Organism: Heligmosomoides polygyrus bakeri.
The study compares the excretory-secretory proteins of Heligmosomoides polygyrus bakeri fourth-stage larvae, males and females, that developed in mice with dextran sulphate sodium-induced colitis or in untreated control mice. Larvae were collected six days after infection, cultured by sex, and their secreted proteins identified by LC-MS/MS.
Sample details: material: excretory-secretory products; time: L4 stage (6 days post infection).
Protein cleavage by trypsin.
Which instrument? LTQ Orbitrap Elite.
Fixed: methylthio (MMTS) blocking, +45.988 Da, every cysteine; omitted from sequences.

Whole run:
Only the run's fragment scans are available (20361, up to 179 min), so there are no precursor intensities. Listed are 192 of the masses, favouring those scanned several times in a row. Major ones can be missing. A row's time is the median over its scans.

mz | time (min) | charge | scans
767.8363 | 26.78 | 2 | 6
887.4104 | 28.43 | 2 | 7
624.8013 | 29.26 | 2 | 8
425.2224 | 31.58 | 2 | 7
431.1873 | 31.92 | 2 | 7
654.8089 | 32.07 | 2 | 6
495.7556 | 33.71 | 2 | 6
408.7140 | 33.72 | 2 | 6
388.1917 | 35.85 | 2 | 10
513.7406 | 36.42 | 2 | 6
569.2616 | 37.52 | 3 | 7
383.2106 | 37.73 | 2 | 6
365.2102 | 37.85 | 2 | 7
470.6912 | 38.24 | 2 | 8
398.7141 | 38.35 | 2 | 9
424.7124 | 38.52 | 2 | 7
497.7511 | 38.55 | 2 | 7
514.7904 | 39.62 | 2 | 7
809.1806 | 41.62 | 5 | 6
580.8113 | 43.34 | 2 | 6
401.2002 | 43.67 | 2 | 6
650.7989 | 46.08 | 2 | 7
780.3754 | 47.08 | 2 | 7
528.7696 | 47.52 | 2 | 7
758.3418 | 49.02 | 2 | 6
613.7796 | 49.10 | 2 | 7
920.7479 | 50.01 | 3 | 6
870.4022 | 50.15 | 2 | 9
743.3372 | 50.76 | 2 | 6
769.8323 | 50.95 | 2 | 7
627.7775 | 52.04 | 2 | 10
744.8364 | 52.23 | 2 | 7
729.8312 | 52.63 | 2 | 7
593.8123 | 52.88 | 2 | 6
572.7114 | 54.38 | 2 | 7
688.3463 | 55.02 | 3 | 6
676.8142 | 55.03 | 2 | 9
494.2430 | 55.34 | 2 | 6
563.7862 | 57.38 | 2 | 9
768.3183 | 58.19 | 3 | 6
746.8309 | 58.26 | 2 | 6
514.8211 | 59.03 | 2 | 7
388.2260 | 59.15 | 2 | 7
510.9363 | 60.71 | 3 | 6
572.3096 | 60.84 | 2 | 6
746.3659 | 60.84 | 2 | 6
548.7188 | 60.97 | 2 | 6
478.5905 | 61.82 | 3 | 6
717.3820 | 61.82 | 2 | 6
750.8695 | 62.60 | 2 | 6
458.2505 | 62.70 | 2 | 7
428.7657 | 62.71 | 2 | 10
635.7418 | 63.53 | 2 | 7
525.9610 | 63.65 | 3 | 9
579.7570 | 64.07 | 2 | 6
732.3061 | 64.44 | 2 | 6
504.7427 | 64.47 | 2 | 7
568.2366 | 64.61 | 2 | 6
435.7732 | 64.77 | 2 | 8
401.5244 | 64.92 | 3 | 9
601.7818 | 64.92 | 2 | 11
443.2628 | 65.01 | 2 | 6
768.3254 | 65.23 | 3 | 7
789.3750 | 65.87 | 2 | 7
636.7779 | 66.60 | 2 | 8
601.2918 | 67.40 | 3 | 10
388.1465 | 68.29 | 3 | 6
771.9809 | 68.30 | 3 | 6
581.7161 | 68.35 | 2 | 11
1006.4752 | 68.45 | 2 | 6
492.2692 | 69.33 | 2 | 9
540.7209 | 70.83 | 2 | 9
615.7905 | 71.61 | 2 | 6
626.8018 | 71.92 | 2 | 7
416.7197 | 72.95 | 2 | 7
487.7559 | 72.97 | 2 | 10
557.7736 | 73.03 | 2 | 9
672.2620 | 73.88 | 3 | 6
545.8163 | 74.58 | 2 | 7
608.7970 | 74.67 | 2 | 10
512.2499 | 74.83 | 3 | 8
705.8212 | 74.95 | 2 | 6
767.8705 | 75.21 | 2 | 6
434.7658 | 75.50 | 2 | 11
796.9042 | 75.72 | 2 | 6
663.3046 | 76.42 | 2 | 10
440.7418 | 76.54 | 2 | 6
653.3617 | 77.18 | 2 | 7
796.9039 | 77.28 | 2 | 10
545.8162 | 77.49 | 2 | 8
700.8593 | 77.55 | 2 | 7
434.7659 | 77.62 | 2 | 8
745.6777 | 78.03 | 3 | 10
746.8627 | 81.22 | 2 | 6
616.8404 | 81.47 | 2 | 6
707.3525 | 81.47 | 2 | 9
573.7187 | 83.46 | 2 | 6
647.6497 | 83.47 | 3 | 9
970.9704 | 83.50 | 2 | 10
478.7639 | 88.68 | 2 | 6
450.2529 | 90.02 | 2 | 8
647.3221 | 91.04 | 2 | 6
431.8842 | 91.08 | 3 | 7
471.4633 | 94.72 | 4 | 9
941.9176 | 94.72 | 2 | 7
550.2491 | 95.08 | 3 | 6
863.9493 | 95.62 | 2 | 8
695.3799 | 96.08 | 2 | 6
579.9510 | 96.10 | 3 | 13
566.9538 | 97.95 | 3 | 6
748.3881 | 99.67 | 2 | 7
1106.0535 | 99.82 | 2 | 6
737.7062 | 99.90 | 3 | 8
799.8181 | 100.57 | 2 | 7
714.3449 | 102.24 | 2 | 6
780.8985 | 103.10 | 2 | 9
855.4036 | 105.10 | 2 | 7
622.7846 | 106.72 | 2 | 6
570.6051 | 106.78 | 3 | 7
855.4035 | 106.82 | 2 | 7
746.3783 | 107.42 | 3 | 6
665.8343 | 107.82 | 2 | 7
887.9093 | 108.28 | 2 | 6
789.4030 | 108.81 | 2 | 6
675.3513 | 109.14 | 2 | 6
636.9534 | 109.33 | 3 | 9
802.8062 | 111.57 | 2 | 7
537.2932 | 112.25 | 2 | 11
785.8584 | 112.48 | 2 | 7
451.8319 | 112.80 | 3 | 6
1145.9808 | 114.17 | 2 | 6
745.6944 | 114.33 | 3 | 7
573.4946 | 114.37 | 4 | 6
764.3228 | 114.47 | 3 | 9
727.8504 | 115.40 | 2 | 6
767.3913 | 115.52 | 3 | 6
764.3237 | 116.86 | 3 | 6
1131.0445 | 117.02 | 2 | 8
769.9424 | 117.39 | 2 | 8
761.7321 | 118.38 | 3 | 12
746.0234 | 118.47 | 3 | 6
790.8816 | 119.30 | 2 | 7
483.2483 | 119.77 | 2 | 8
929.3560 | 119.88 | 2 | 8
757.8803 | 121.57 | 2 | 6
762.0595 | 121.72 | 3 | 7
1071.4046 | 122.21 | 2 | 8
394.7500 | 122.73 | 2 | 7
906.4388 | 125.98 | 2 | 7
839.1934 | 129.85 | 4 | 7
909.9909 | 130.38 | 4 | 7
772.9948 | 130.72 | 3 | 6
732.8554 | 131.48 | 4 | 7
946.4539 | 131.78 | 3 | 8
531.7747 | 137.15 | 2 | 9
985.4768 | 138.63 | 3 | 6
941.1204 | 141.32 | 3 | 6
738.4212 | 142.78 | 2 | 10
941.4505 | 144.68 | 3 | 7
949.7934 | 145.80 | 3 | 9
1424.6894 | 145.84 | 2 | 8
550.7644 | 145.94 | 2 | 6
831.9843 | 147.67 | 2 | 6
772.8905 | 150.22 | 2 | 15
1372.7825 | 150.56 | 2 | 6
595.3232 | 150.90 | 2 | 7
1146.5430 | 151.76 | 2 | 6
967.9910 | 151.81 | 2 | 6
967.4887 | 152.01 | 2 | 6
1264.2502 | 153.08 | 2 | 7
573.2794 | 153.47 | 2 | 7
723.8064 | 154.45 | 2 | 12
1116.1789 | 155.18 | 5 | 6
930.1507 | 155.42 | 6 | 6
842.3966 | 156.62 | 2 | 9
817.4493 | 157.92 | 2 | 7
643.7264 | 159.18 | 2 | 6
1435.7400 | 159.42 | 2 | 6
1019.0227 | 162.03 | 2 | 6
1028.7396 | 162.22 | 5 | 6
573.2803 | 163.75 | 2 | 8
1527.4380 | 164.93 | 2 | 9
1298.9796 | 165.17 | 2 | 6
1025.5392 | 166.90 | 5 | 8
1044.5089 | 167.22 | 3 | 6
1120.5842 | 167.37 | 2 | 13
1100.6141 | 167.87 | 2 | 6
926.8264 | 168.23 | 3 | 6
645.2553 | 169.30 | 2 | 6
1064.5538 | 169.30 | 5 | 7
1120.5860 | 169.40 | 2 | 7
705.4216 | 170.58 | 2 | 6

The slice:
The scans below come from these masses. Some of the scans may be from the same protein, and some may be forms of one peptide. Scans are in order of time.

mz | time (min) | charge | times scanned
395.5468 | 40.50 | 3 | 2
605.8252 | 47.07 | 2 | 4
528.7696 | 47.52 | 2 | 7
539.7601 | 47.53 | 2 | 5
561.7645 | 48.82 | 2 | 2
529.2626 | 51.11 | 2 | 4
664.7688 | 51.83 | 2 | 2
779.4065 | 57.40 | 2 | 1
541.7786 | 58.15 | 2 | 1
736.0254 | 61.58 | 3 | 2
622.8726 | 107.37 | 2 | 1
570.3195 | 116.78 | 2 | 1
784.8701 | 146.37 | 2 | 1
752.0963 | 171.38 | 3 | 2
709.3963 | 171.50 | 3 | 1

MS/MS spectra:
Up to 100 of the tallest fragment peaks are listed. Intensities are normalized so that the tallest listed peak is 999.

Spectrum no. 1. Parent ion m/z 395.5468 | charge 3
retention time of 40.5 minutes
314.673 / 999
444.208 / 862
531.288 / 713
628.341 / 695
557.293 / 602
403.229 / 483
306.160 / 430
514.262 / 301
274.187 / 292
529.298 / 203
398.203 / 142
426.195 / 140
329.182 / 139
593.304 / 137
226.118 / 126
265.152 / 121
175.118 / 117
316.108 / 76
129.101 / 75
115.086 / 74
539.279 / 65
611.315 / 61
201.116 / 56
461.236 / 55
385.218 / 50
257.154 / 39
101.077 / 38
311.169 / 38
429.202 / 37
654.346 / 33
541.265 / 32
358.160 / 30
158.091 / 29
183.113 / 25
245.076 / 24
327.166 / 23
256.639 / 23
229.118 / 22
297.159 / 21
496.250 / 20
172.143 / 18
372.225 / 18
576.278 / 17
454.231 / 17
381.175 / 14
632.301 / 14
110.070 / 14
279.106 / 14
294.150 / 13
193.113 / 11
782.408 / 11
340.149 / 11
Labelled peaks:
- 175.12: y1
- 274.19: y2
- 403.23: y3
- 531.29: y4
- 628.34: y5
- 314.67: y5++
- 329.18: b3
- 444.21: b4
- 557.29: b5
- 654.35: b6
- 782.41: b7
- 158.09: y1-NH3
- 385.22: y3-H2O
- 193.11: y3-H2O++
- 514.26: y4-NH3
- 611.32: y5-NH3
- 306.16: y5-NH3++
- 183.11: b2-NH3
- 311.17: b3-H2O
- 426.20: b4-H2O
- 539.28: b5-H2O
- 172.14: a2
- 529.30: a5
- 226.12: PQ internal
- 229.12: DI internal
- 245.08: ED internal
- 340.15: EDI-H2O internal
- 358.16: EDI internal
- 454.23: DIPQ internal
Match: KAEDIPQEVR (99%)
From: Fatty-acid and retinol-binding protein 1 (Q962H2)

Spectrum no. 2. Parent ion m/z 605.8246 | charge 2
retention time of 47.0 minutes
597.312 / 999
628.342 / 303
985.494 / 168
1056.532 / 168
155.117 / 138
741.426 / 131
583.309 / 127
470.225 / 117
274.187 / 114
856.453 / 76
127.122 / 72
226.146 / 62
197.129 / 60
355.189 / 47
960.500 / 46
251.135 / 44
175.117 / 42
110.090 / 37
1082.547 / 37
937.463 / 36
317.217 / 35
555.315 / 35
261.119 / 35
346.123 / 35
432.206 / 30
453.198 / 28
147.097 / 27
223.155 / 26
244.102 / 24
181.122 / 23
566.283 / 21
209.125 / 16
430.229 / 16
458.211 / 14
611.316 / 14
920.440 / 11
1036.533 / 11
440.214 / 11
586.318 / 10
Relative to scan 1, this peptide measures about 26.02 Da heavier. Shared peaks include scan 1's y1, y2 and y5. Shifted by that mass: that scan's b4 to 470.23, b5 to 583.31.
Labelled peaks:
- 175.12: y1
- 274.19: y2
- 628.34: y5
- 741.43: y6
- 856.45: y7
- 985.49: y8
- 1056.53: y9
- 155.12: b1
- 470.23: b4
- 583.31: b5
- 937.46: b8
- 1036.53: b9
- 611.32: y5-NH3
- 453.20: b4-NH3
- 566.28: b5-NH3
- 920.44: b8-NH3
- 127.12: a1
- 555.32: a5
- 597.31: p-NH3++
Match: [Delta:H(2)C(2)]-KAEDIPQEVR (90%)
From: Fatty-acid and retinol-binding protein 1 (Q962H2)

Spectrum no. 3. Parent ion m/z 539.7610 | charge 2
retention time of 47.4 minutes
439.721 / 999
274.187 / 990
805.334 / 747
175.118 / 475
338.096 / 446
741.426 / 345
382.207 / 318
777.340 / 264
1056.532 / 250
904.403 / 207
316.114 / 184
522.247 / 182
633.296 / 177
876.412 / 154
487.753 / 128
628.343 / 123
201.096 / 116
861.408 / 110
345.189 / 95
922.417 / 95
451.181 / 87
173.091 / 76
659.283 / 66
Relative to scan 1, the neutral mass is about 106.11 Da lighter. Shared peaks include scan 1's y1, y2 and y5. Shifted by that mass: that scan's b4 to 338.10 (b3 here), b5 to 451.18 (b4 here).
Labelled peaks:
- 175.12: y1
- 274.19: y2
- 628.34: y5
- 741.43: y6
- 338.10: b3
- 451.18: b4
- 805.33: b7
- 904.40: b8
- 777.34: a7
- 876.41: a8
Match: AEDIPQEVR + a sodium ion in place of a proton (+21.982 Da) (site open) (90%)
From: Fatty-acid and retinol-binding protein 1 (Q962H2)

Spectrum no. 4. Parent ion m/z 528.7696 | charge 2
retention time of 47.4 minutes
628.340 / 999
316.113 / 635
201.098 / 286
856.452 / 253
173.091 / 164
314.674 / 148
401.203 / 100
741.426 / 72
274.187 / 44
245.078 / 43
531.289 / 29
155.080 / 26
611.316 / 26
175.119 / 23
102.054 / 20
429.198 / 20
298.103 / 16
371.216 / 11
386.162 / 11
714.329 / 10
Compared with scan 3, the neutral mass is about 21.98 Da lighter. The peaks in common include that scan's y1, y2, y5 and y6. Shifted by that mass: that scan's b3 to 316.11, b4 to 429.20.
Labelled peaks:
- 175.12: y1
- 274.19: y2
- 531.29: y4
- 628.34: y5
- 314.67: y5++
- 741.43: y6
- 371.22: y6++
- 856.45: y7
- 316.11: b3
- 429.20: b4
- 611.32: y5-NH3
- 298.10: b3-H2O
- 173.09: a2
- 401.20: a4
- 245.08: ED internal
- 102.05: immonium E
Match: AEDIPQEVR (99%)
From: Fatty-acid and retinol-binding protein 1 (Q962H2)

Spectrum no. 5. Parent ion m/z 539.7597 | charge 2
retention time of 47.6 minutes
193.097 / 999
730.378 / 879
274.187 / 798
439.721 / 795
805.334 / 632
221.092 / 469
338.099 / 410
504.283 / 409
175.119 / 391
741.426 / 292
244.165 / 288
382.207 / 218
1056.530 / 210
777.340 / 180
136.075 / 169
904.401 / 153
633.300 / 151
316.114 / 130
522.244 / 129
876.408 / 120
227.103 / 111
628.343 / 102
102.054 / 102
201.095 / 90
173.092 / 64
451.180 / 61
The same precursor as scan 3 and at about the same time. The peaks in common include scan 3's b3, b4, b7, b8, y1, y2, y5 and y6.
Labelled peaks:
- 175.12: y1
- 274.19: y2
- 628.34: y5
- 741.43: y6
- 338.10: b3
- 451.18: b4
- 805.33: b7
- 904.40: b8
- 777.34: a7
- 876.41: a8
- 102.05: immonium E
Match: AEDIPQEVR + a sodium ion in place of a proton (+21.982 Da) (site open) (90%)
From: Fatty-acid and retinol-binding protein 1 (Q962H2)

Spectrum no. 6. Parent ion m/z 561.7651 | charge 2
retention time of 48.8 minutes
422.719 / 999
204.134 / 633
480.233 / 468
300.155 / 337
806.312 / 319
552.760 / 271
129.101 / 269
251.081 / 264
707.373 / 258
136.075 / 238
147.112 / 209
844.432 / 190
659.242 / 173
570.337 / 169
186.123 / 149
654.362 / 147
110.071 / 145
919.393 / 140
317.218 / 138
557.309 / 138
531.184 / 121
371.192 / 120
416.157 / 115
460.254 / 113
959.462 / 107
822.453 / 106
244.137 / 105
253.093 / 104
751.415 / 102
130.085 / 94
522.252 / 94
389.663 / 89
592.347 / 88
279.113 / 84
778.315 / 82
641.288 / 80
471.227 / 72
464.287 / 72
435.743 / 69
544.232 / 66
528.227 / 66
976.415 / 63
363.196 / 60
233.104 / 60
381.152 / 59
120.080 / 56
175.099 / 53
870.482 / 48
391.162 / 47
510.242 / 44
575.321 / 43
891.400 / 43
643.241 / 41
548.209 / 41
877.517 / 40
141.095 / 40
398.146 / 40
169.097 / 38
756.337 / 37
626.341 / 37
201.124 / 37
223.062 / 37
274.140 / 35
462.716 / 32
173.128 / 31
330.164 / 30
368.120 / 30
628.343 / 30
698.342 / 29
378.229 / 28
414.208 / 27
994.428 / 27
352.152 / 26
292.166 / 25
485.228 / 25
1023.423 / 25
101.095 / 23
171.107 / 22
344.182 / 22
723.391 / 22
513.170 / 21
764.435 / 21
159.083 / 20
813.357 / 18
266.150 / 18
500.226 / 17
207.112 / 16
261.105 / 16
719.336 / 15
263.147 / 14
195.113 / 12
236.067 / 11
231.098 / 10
Labelled peaks:
- 147.11: y1
- 204.13: y2
- 317.22: y3
- 464.29: y4
- 592.35: y5
- 707.37: y6
- 844.43: y7
- 422.72: y7++
- 959.46: y8
- 480.23: y8++
- 416.16: b3
- 531.18: b4
- 659.24: b5
- 806.31: b6
- 919.39: b7
- 976.42: b8
- 129.10: y1-H2O
- 130.09: y1-NH3
- 186.12: y2-H2O
- 575.32: y5-NH3
- 414.21: y7-NH3++
- 471.23: y8-H2O++
- 398.15: b3-H2O
- 513.17: b4-H2O
- 778.32: a6
- 891.40: a7
- 552.76: p-H2O++
- 253.09: DH internal
- 368.12: DHD internal
- 381.15: HDQ internal
- 391.16: DQF internal
- 110.07: immonium H
- 120.08: immonium F
- 136.08: immonium Y
Match: YDHDQFLGK (99%)
From: Reticulocalbin-3 (HPBE_LOCUS7240, A0A183FJM4)

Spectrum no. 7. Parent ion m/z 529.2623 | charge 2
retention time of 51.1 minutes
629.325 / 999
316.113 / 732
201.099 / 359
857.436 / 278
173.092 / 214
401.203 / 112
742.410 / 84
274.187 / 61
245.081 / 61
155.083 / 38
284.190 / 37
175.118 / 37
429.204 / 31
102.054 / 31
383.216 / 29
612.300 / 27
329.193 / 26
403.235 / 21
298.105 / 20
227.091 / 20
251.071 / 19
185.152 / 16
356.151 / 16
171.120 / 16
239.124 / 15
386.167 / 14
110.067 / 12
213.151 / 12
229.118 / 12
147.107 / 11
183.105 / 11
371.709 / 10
Compared with scan 4, the neutral mass is about 0.99 Da heavier. Recurring here: scan 4's b3, y1 and y2. Moved by the same mass, divided by the ion's charge: scan 4's y5 to 629.33, y6 to 742.41, y6++ to 371.71, y7 to 857.44.
Labelled peaks:
- 175.12: y1
- 274.19: y2
- 629.33: y5
- 742.41: y6
- 371.71: y6++
- 857.44: y7
- 316.11: b3
- 612.30: y5-NH3
- 298.11: b3-H2O
- 173.09: a2
- 229.12: DI internal
- 102.05: immonium E
Match: AEDIPQ[Deamidated]EVR (95%)
From: Fatty-acid and retinol-binding protein 1 (Q962H2)

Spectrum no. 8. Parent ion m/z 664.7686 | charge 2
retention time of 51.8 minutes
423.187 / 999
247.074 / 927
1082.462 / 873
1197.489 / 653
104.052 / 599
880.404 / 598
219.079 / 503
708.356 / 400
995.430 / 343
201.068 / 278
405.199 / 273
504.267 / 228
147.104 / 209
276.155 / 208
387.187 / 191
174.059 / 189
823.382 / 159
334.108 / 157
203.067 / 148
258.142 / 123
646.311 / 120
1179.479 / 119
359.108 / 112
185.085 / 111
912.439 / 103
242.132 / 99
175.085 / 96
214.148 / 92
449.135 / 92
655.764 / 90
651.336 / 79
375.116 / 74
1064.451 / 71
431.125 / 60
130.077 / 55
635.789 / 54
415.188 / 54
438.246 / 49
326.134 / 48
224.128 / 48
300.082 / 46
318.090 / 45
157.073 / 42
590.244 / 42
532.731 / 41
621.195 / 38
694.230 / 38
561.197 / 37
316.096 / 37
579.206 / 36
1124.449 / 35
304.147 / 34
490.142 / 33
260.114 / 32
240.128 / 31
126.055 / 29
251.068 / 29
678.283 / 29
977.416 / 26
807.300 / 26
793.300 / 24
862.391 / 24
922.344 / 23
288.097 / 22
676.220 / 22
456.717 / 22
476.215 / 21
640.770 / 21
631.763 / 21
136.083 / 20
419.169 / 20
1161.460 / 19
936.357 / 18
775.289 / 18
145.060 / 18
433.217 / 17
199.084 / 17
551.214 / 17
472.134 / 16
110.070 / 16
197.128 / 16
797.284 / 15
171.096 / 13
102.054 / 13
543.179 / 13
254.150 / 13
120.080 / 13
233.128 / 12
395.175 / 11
Labelled peaks:
- 276.16: y2
- 405.20: y3
- 504.27: y4
- 651.34: y5
- 708.36: y6
- 823.38: y7
- 880.40: y8
- 995.43: y9
- 1082.46: y10
- 1197.49: y11
- 247.07: b2
- 334.11: b3
- 449.14: b4
- 258.14: y2-H2O
- 387.19: y3-H2O
- 862.39: y8-H2O
- 977.42: y9-H2O
- 1064.45: y10-H2O
- 532.73: y10-H2O++
- 1179.48: y11-H2O
- 590.24: y11-H2O++
- 316.10: b3-H2O
- 431.13: b4-H2O
- 219.08: a2
- 655.76: p-H2O++
- 203.07: DS internal
- 300.08: DSD-H2O internal
- 318.09: DSD internal
- 375.12: DSDG internal
- 102.05: immonium E
- 104.05: immonium M
- 120.08: immonium F
Match: MDSDGDGFVEEK (99%)
From: Reticulocalbin-3 (HPBE_LOCUS7240, A0A183FJM4)

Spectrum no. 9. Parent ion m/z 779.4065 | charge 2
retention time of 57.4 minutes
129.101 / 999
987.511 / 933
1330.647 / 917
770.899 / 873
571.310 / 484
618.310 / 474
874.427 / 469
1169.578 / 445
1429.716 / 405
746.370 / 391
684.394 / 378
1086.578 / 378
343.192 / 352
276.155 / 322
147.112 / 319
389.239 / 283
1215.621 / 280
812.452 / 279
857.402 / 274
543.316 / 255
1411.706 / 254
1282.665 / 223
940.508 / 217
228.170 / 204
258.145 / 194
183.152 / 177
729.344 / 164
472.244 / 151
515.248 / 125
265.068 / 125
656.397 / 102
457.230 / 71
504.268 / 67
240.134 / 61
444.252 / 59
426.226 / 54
Labelled peaks:
- 147.11: y1
- 276.16: y2
- 389.24: y3
- 504.27: y4
- 618.31: y6
- 746.37: y7
- 874.43: y8
- 987.51: y9
- 1086.58: y10
- 1215.62: y11
- 1330.65: y12
- 1429.72: y13
- 228.17: b2
- 472.24: b4
- 571.31: b5
- 684.39: b6
- 812.45: b7
- 940.51: b8
- 1169.58: b11
- 1282.67: b12
- 1411.71: b13
- 129.10: y1-H2O
- 258.15: y2-H2O
- 729.34: y7-NH3
- 857.40: y8-NH3
- 543.32: a5
- 656.40: a6
- 770.90: p-NH3++
- 457.23: DEVL internal
Match: KVDEVLQQGGDIEK (99%)
From: Saposin B-type domain-containing protein (HPBE_LOCUS9842, A0A183FQ61)

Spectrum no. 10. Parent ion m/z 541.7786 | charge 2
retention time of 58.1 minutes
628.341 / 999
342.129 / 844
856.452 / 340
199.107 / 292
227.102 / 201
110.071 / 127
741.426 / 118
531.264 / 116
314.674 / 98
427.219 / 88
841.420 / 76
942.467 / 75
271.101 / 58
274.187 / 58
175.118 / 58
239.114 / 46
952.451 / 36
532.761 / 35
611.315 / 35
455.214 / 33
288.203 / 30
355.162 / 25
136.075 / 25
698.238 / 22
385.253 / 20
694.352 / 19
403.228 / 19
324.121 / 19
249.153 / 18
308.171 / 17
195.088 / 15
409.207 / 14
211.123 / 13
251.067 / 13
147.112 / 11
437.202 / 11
Compared with scan 4, this peptide measures about 26.02 Da heavier. The peaks in common include scan 4's y1, y2, y5, y5++, y6 and y7. Shifted by that mass: scan 4's b3 to 342.13, b4 to 455.21.
Labelled peaks:
- 175.12: y1
- 274.19: y2
- 403.23: y3
- 628.34: y5
- 314.67: y5++
- 741.43: y6
- 856.45: y7
- 227.10: b2
- 342.13: b3
- 455.21: b4
- 611.32: y5-NH3
- 324.12: b3-H2O
- 437.20: b4-H2O
- 199.11: a2
- 427.22: a4
- 355.16: PQE internal
Match: [Delta:H(2)C(2)]-AEDIPQEVR (80%)
From: Fatty-acid and retinol-binding protein 1 (Q962H2), if the peptide is right

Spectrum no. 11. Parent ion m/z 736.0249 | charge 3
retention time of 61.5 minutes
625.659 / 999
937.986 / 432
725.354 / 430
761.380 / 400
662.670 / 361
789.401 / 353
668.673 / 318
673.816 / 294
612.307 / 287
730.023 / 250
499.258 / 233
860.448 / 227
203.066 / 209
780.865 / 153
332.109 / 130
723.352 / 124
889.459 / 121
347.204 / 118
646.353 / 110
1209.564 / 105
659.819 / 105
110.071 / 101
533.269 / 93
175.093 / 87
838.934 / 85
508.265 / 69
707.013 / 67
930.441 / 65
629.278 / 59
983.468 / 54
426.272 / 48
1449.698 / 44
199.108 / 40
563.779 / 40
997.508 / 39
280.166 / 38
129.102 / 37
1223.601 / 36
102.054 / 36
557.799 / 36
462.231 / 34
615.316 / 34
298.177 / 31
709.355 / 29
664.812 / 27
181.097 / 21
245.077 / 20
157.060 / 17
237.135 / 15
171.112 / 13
Labelled peaks:
- 347.20: y3
- 462.23: y4
- 533.27: y5
- 646.35: y6
- 761.38: y7
- 860.45: y8
- 997.51: y9
- 499.26: y9++
- 563.78: y10++
- 1223.60: y11
- 612.31: y11++
- 1449.70: y13
- 725.35: y13++
- 789.40: y14++
- 838.93: y15++
- 889.46: y16++
- 937.99: y17++
- 625.66: y17+++
- 668.67: y18+++
- 707.01: y19+++
- 203.07: b2
- 332.11: b3
- 629.28: b6
- 983.47: b9
- 1209.56: b11
- 673.82: b12++
- 723.35: b13++
- 780.87: b14++
- 930.44: b17++
- 664.81: b12-H2O++
- 730.02: p-H2O+++
- 171.11: PT-CO internal
- 181.10: PT-H2O internal
- 199.11: PT internal
- 237.14: HV internal
- 245.08: DE internal
- 280.17: PTV-H2O internal
- 298.18: PTV internal
- 426.27: PTVK internal
- 102.05: immonium E
- 110.07: immonium H
Match: SDEPTVKPEPEHVDIADTAR (99%)
From: RIIa domain-containing protein (HPBE_LOCUS1863, A0A183F6S0)

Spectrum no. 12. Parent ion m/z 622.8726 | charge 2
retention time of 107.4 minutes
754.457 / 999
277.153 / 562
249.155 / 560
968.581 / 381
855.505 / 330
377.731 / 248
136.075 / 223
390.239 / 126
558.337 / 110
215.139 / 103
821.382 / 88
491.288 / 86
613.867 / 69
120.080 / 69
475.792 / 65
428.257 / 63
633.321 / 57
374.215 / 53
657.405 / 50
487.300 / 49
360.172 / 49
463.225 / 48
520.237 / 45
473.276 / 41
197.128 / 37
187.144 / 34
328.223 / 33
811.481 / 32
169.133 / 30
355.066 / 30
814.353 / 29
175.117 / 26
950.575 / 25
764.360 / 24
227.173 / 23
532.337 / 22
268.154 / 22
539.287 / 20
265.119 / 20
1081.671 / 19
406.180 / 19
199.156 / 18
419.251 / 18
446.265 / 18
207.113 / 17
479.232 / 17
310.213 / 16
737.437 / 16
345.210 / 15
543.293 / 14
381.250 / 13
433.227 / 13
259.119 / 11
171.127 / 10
Labelled peaks:
- 175.12: y1
- 374.22: y4
- 487.30: y5
- 558.34: y6
- 657.41: y7
- 754.46: y8
- 377.73: y8++
- 855.51: y9
- 428.26: y9++
- 968.58: y10
- 1081.67: y11
- 277.15: b2
- 390.24: b3
- 491.29: b4
- 737.44: y8-NH3
- 419.25: y9-H2O++
- 950.58: y10-H2O
- 475.79: y10-H2O++
- 532.34: y11-H2O++
- 473.28: b4-H2O
- 613.87: p-H2O++
- 169.13: PV-CO internal
- 187.14: LT-CO internal
- 197.13: PV internal
- 215.14: LT internal
- 227.17: LL internal
- 310.21: LLT-H2O internal
- 328.22: LLT internal
- 381.25: PVAI internal
- 136.08: immonium Y
Match: YLLTPVAIAAGR (99%)
From: glutathione-disulfide reductase (HPBE_LOCUS19812, A0A183GCC4)
Likely co-fragmented peptide: EFFGMLSEER [z=2] - y4 520.24, y5 633.32, y6 764.36, y7 821.38

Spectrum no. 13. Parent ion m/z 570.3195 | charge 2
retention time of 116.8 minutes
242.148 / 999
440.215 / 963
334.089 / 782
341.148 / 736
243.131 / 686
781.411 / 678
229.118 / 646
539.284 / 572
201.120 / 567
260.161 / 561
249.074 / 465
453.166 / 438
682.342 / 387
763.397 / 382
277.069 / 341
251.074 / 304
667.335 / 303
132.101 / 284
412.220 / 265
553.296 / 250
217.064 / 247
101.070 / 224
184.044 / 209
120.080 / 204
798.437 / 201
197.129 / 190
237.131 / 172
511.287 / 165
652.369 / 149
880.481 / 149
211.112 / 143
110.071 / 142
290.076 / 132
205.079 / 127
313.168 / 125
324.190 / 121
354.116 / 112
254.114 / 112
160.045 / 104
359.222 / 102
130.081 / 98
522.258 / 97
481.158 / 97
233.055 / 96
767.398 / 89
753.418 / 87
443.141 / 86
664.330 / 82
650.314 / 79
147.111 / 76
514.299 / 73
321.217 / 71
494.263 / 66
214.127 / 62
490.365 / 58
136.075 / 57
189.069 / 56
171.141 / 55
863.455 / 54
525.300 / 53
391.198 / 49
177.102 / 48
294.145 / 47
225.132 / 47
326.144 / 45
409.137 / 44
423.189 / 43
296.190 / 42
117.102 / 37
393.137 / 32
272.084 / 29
Labelled peaks:
- 132.10: y1
- 260.16: y2
- 798.44: y7
- 229.12: b2
- 682.34: b6
- 781.41: b7
- 880.48: b8
- 243.13: y2-NH3
- 324.19: b3-H2O
- 664.33: b6-H2O
- 763.40: b7-H2O
- 863.46: b8-NH3
- 753.42: a7
- 341.15: PEN internal
- 440.22: PENV internal
- 539.28: PENVV internal
- 101.07: immonium Q
Match: EVLPENVVQL (99%)
From: Fatty-acid and retinol-binding protein 1 (Q962H2)

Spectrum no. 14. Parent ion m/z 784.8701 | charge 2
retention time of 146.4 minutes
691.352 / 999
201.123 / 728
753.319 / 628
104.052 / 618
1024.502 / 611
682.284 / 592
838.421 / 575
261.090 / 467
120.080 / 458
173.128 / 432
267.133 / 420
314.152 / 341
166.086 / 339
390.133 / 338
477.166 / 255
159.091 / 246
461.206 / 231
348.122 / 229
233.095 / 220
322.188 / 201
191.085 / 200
Labelled peaks:
- 166.09: y1
- 267.13: y2
- 682.28: y5
- 753.32: y6
- 201.12: b2
- 461.21: b4
- 1024.50: b9
- 314.15: b3-H2O
- 173.13: a2
- 233.10: ME-CO internal
- 261.09: ME internal
- 322.19: IAH internal
- 348.12: SME internal
- 390.13: MEE internal
- 477.17: SMEE internal
- 104.05: immonium M
- 120.08: immonium F
Match: LSMEEIIAHYDTF (99%)
From: Reticulocalbin-3 (HPBE_LOCUS7240, A0A183FJM4)

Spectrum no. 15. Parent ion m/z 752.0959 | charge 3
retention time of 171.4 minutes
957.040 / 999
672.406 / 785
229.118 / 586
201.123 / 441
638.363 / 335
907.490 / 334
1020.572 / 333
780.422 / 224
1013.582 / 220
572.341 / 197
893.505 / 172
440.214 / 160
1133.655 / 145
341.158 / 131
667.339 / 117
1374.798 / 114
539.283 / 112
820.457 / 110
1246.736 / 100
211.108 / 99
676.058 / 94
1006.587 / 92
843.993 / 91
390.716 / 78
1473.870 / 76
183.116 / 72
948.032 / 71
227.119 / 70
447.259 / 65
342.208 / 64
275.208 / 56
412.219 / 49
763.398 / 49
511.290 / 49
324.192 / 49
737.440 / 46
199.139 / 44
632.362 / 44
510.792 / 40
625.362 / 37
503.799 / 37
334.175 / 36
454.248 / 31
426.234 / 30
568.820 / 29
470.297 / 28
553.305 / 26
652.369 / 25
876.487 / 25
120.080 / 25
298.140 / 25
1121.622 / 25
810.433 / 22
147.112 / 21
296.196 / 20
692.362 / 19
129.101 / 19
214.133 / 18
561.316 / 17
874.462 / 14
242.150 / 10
Against scan 13, the neutral mass is about 1114.64 Da heavier. Shared peaks include scan 13's b2. Shifted by that mass: scan 13's y1 to 1246.74 (y11 here), y2 to 1374.80 (y12 here).
Labelled peaks:
- 147.11: y1
- 275.21: y2
- 572.34: y5
- 820.46: y7
- 907.49: y8
- 454.25: y8++
- 1020.57: y9
- 510.79: y9++
- 1133.66: y10
- 1246.74: y11
- 1374.80: y12
- 1473.87: y13
- 737.44: y13++
- 843.99: y15++
- 957.04: y17++
- 638.36: y17+++
- 1013.58: y18++
- 676.06: y18+++
- 229.12: b2
- 1121.62: b10
- 129.10: y1-H2O
- 948.03: y17-H2O++
- 211.11: b2-H2O
- 324.19: b3-H2O
- 763.40: b7-H2O
- 201.12: a2
- 242.15: QL internal
- 298.14: PAE internal
- 426.23: PAEK internal
- 440.21: PENV internal
- 539.28: PENVV internal
- 667.34: PENVVQ internal
- 120.08: immonium F
- 511.29: y9++ isotope
Match: EVLPENVVQLILSFTPAEKK (99%)
From: Fatty-acid and retinol-binding protein 1 (Q962H2)

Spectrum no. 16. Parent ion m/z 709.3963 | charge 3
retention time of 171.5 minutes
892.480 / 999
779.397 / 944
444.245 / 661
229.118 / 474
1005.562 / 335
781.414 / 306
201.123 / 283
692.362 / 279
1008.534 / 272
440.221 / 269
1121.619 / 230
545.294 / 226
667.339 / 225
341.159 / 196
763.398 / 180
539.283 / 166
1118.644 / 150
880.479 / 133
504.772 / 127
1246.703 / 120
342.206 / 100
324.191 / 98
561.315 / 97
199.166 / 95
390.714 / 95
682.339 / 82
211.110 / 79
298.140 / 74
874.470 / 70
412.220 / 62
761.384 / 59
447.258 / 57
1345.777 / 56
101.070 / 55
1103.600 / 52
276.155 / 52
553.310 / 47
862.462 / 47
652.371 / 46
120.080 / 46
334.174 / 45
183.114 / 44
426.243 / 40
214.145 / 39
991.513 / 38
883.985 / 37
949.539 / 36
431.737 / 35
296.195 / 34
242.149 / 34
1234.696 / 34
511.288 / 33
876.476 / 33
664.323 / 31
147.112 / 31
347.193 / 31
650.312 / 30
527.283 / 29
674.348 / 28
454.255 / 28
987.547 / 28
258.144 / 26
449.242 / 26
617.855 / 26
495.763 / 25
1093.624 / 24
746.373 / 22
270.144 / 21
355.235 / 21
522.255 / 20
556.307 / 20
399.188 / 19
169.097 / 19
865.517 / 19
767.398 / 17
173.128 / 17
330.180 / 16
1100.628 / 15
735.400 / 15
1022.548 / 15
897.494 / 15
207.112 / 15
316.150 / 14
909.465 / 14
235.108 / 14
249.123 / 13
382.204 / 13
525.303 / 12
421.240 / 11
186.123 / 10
Relative to scan 15, this peptide measures about 128.10 Da lighter. Shared peaks include scan 15's b2, b10 and y1. Shifted by that mass: scan 15's y5 to 444.25 (y4 here), y7 to 692.36 (y6 here), y8 to 779.40 (y7 here), y9 to 892.48 (y8 here), y10 to 1005.56 (y9 here).
Labelled peaks:
- 147.11: y1
- 276.16: y2
- 347.19: y3
- 444.25: y4
- 545.29: y5
- 692.36: y6
- 779.40: y7
- 892.48: y8
- 1005.56: y9
- 1118.64: y10
- 1246.70: y11
- 1345.78: y12
- 949.54: y17++
- 229.12: b2
- 342.21: b3
- 682.34: b6
- 781.41: b7
- 880.48: b8
- 1008.53: b9
- 1121.62: b10
- 1234.70: b11
- 258.14: y2-H2O
- 527.28: y5-H2O
- 674.35: y6-H2O
- 761.38: y7-H2O
- 874.47: y8-H2O
- 987.55: y9-H2O
- 1100.63: y10-H2O
- 883.99: y16-H2O++
- 211.11: b2-H2O
- 324.19: b3-H2O
- 421.24: b4-H2O
- 664.32: b6-H2O
- 763.40: b7-H2O
- 862.46: b8-H2O
- 991.51: b9-NH3
- 1103.60: b10-H2O
- 201.12: a2
- 1093.62: a10
- 169.10: PA internal
- 207.11: SF-CO internal
- 235.11: SF internal
- 242.15: QL internal
- 249.12: FT internal
- 270.14: TPA internal
- 298.14: PAE internal
- 355.24: QLI internal
- 399.19: TPAE internal
- 449.24: LSFT internal
- 539.28: PENVV internal
- 667.34: PENVVQ internal
- 101.07: immonium Q
- 120.08: immonium F
Match: EVLPENVVQLILSFTPAEK (99%)
From: Fatty-acid and retinol-binding protein 1 (Q962H2)

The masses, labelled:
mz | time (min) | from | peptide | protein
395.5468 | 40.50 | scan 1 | KAEDIPQEVR | Fatty-acid and retinol-binding protein 1 (Q962H2)
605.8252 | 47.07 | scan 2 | [Delta:H(2)C(2)]-KAEDIPQEVR | Fatty-acid and retinol-binding protein 1 (Q962H2)
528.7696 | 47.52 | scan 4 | AEDIPQEVR | Fatty-acid and retinol-binding protein 1 (Q962H2)
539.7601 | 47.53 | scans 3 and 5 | AEDIPQEVR + a sodium ion in place of a proton (+21.982 Da) (site open) | Fatty-acid and retinol-binding protein 1 (Q962H2)
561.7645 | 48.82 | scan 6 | YDHDQFLGK | Reticulocalbin-3 (A0A183FJM4)
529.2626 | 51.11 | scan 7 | AEDIPQ[Deamidated]EVR | Fatty-acid and retinol-binding protein 1 (Q962H2)
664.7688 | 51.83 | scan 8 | MDSDGDGFVEEK | Reticulocalbin-3 (A0A183FJM4)
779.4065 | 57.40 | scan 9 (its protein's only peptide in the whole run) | KVDEVLQQGGDIEK | Saposin B-type domain-containing protein (A0A183FQ61) (rests on one peptide)
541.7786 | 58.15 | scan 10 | [Delta:H(2)C(2)]-AEDIPQEVR (uncertain) | Fatty-acid and retinol-binding protein 1 (Q962H2), if the peptide is right
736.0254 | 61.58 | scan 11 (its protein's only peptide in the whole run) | SDEPTVKPEPEHVDIADTAR | RIIa domain-containing protein (A0A183F6S0) (rests on one peptide)
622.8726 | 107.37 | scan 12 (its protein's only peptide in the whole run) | YLLTPVAIAAGR | glutathione-disulfide reductase (A0A183GCC4) (rests on one peptide)
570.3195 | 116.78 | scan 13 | EVLPENVVQL | Fatty-acid and retinol-binding protein 1 (Q962H2)
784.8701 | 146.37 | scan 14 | LSMEEIIAHYDTF | Reticulocalbin-3 (A0A183FJM4)
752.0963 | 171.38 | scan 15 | EVLPENVVQLILSFTPAEKK | Fatty-acid and retinol-binding protein 1 (Q962H2)
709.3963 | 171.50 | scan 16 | EVLPENVVQLILSFTPAEK | Fatty-acid and retinol-binding protein 1 (Q962H2)

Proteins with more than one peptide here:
- Scans 1, 2, 3, 4, 5, 7, 13, 15 and 16: 5 peptides of Fatty-acid and retinol-binding protein 1 (Q962H2). These scans cover residues 21-50 of its 170 residues. Scan 10 may belong here too.
- Scans 6, 8 and 14: 3 peptides of Reticulocalbin-3 (HPBE_LOCUS7240, A0A183FJM4). These scans cover residues 24-32, 57-68 and 239-251 of its 271 residues.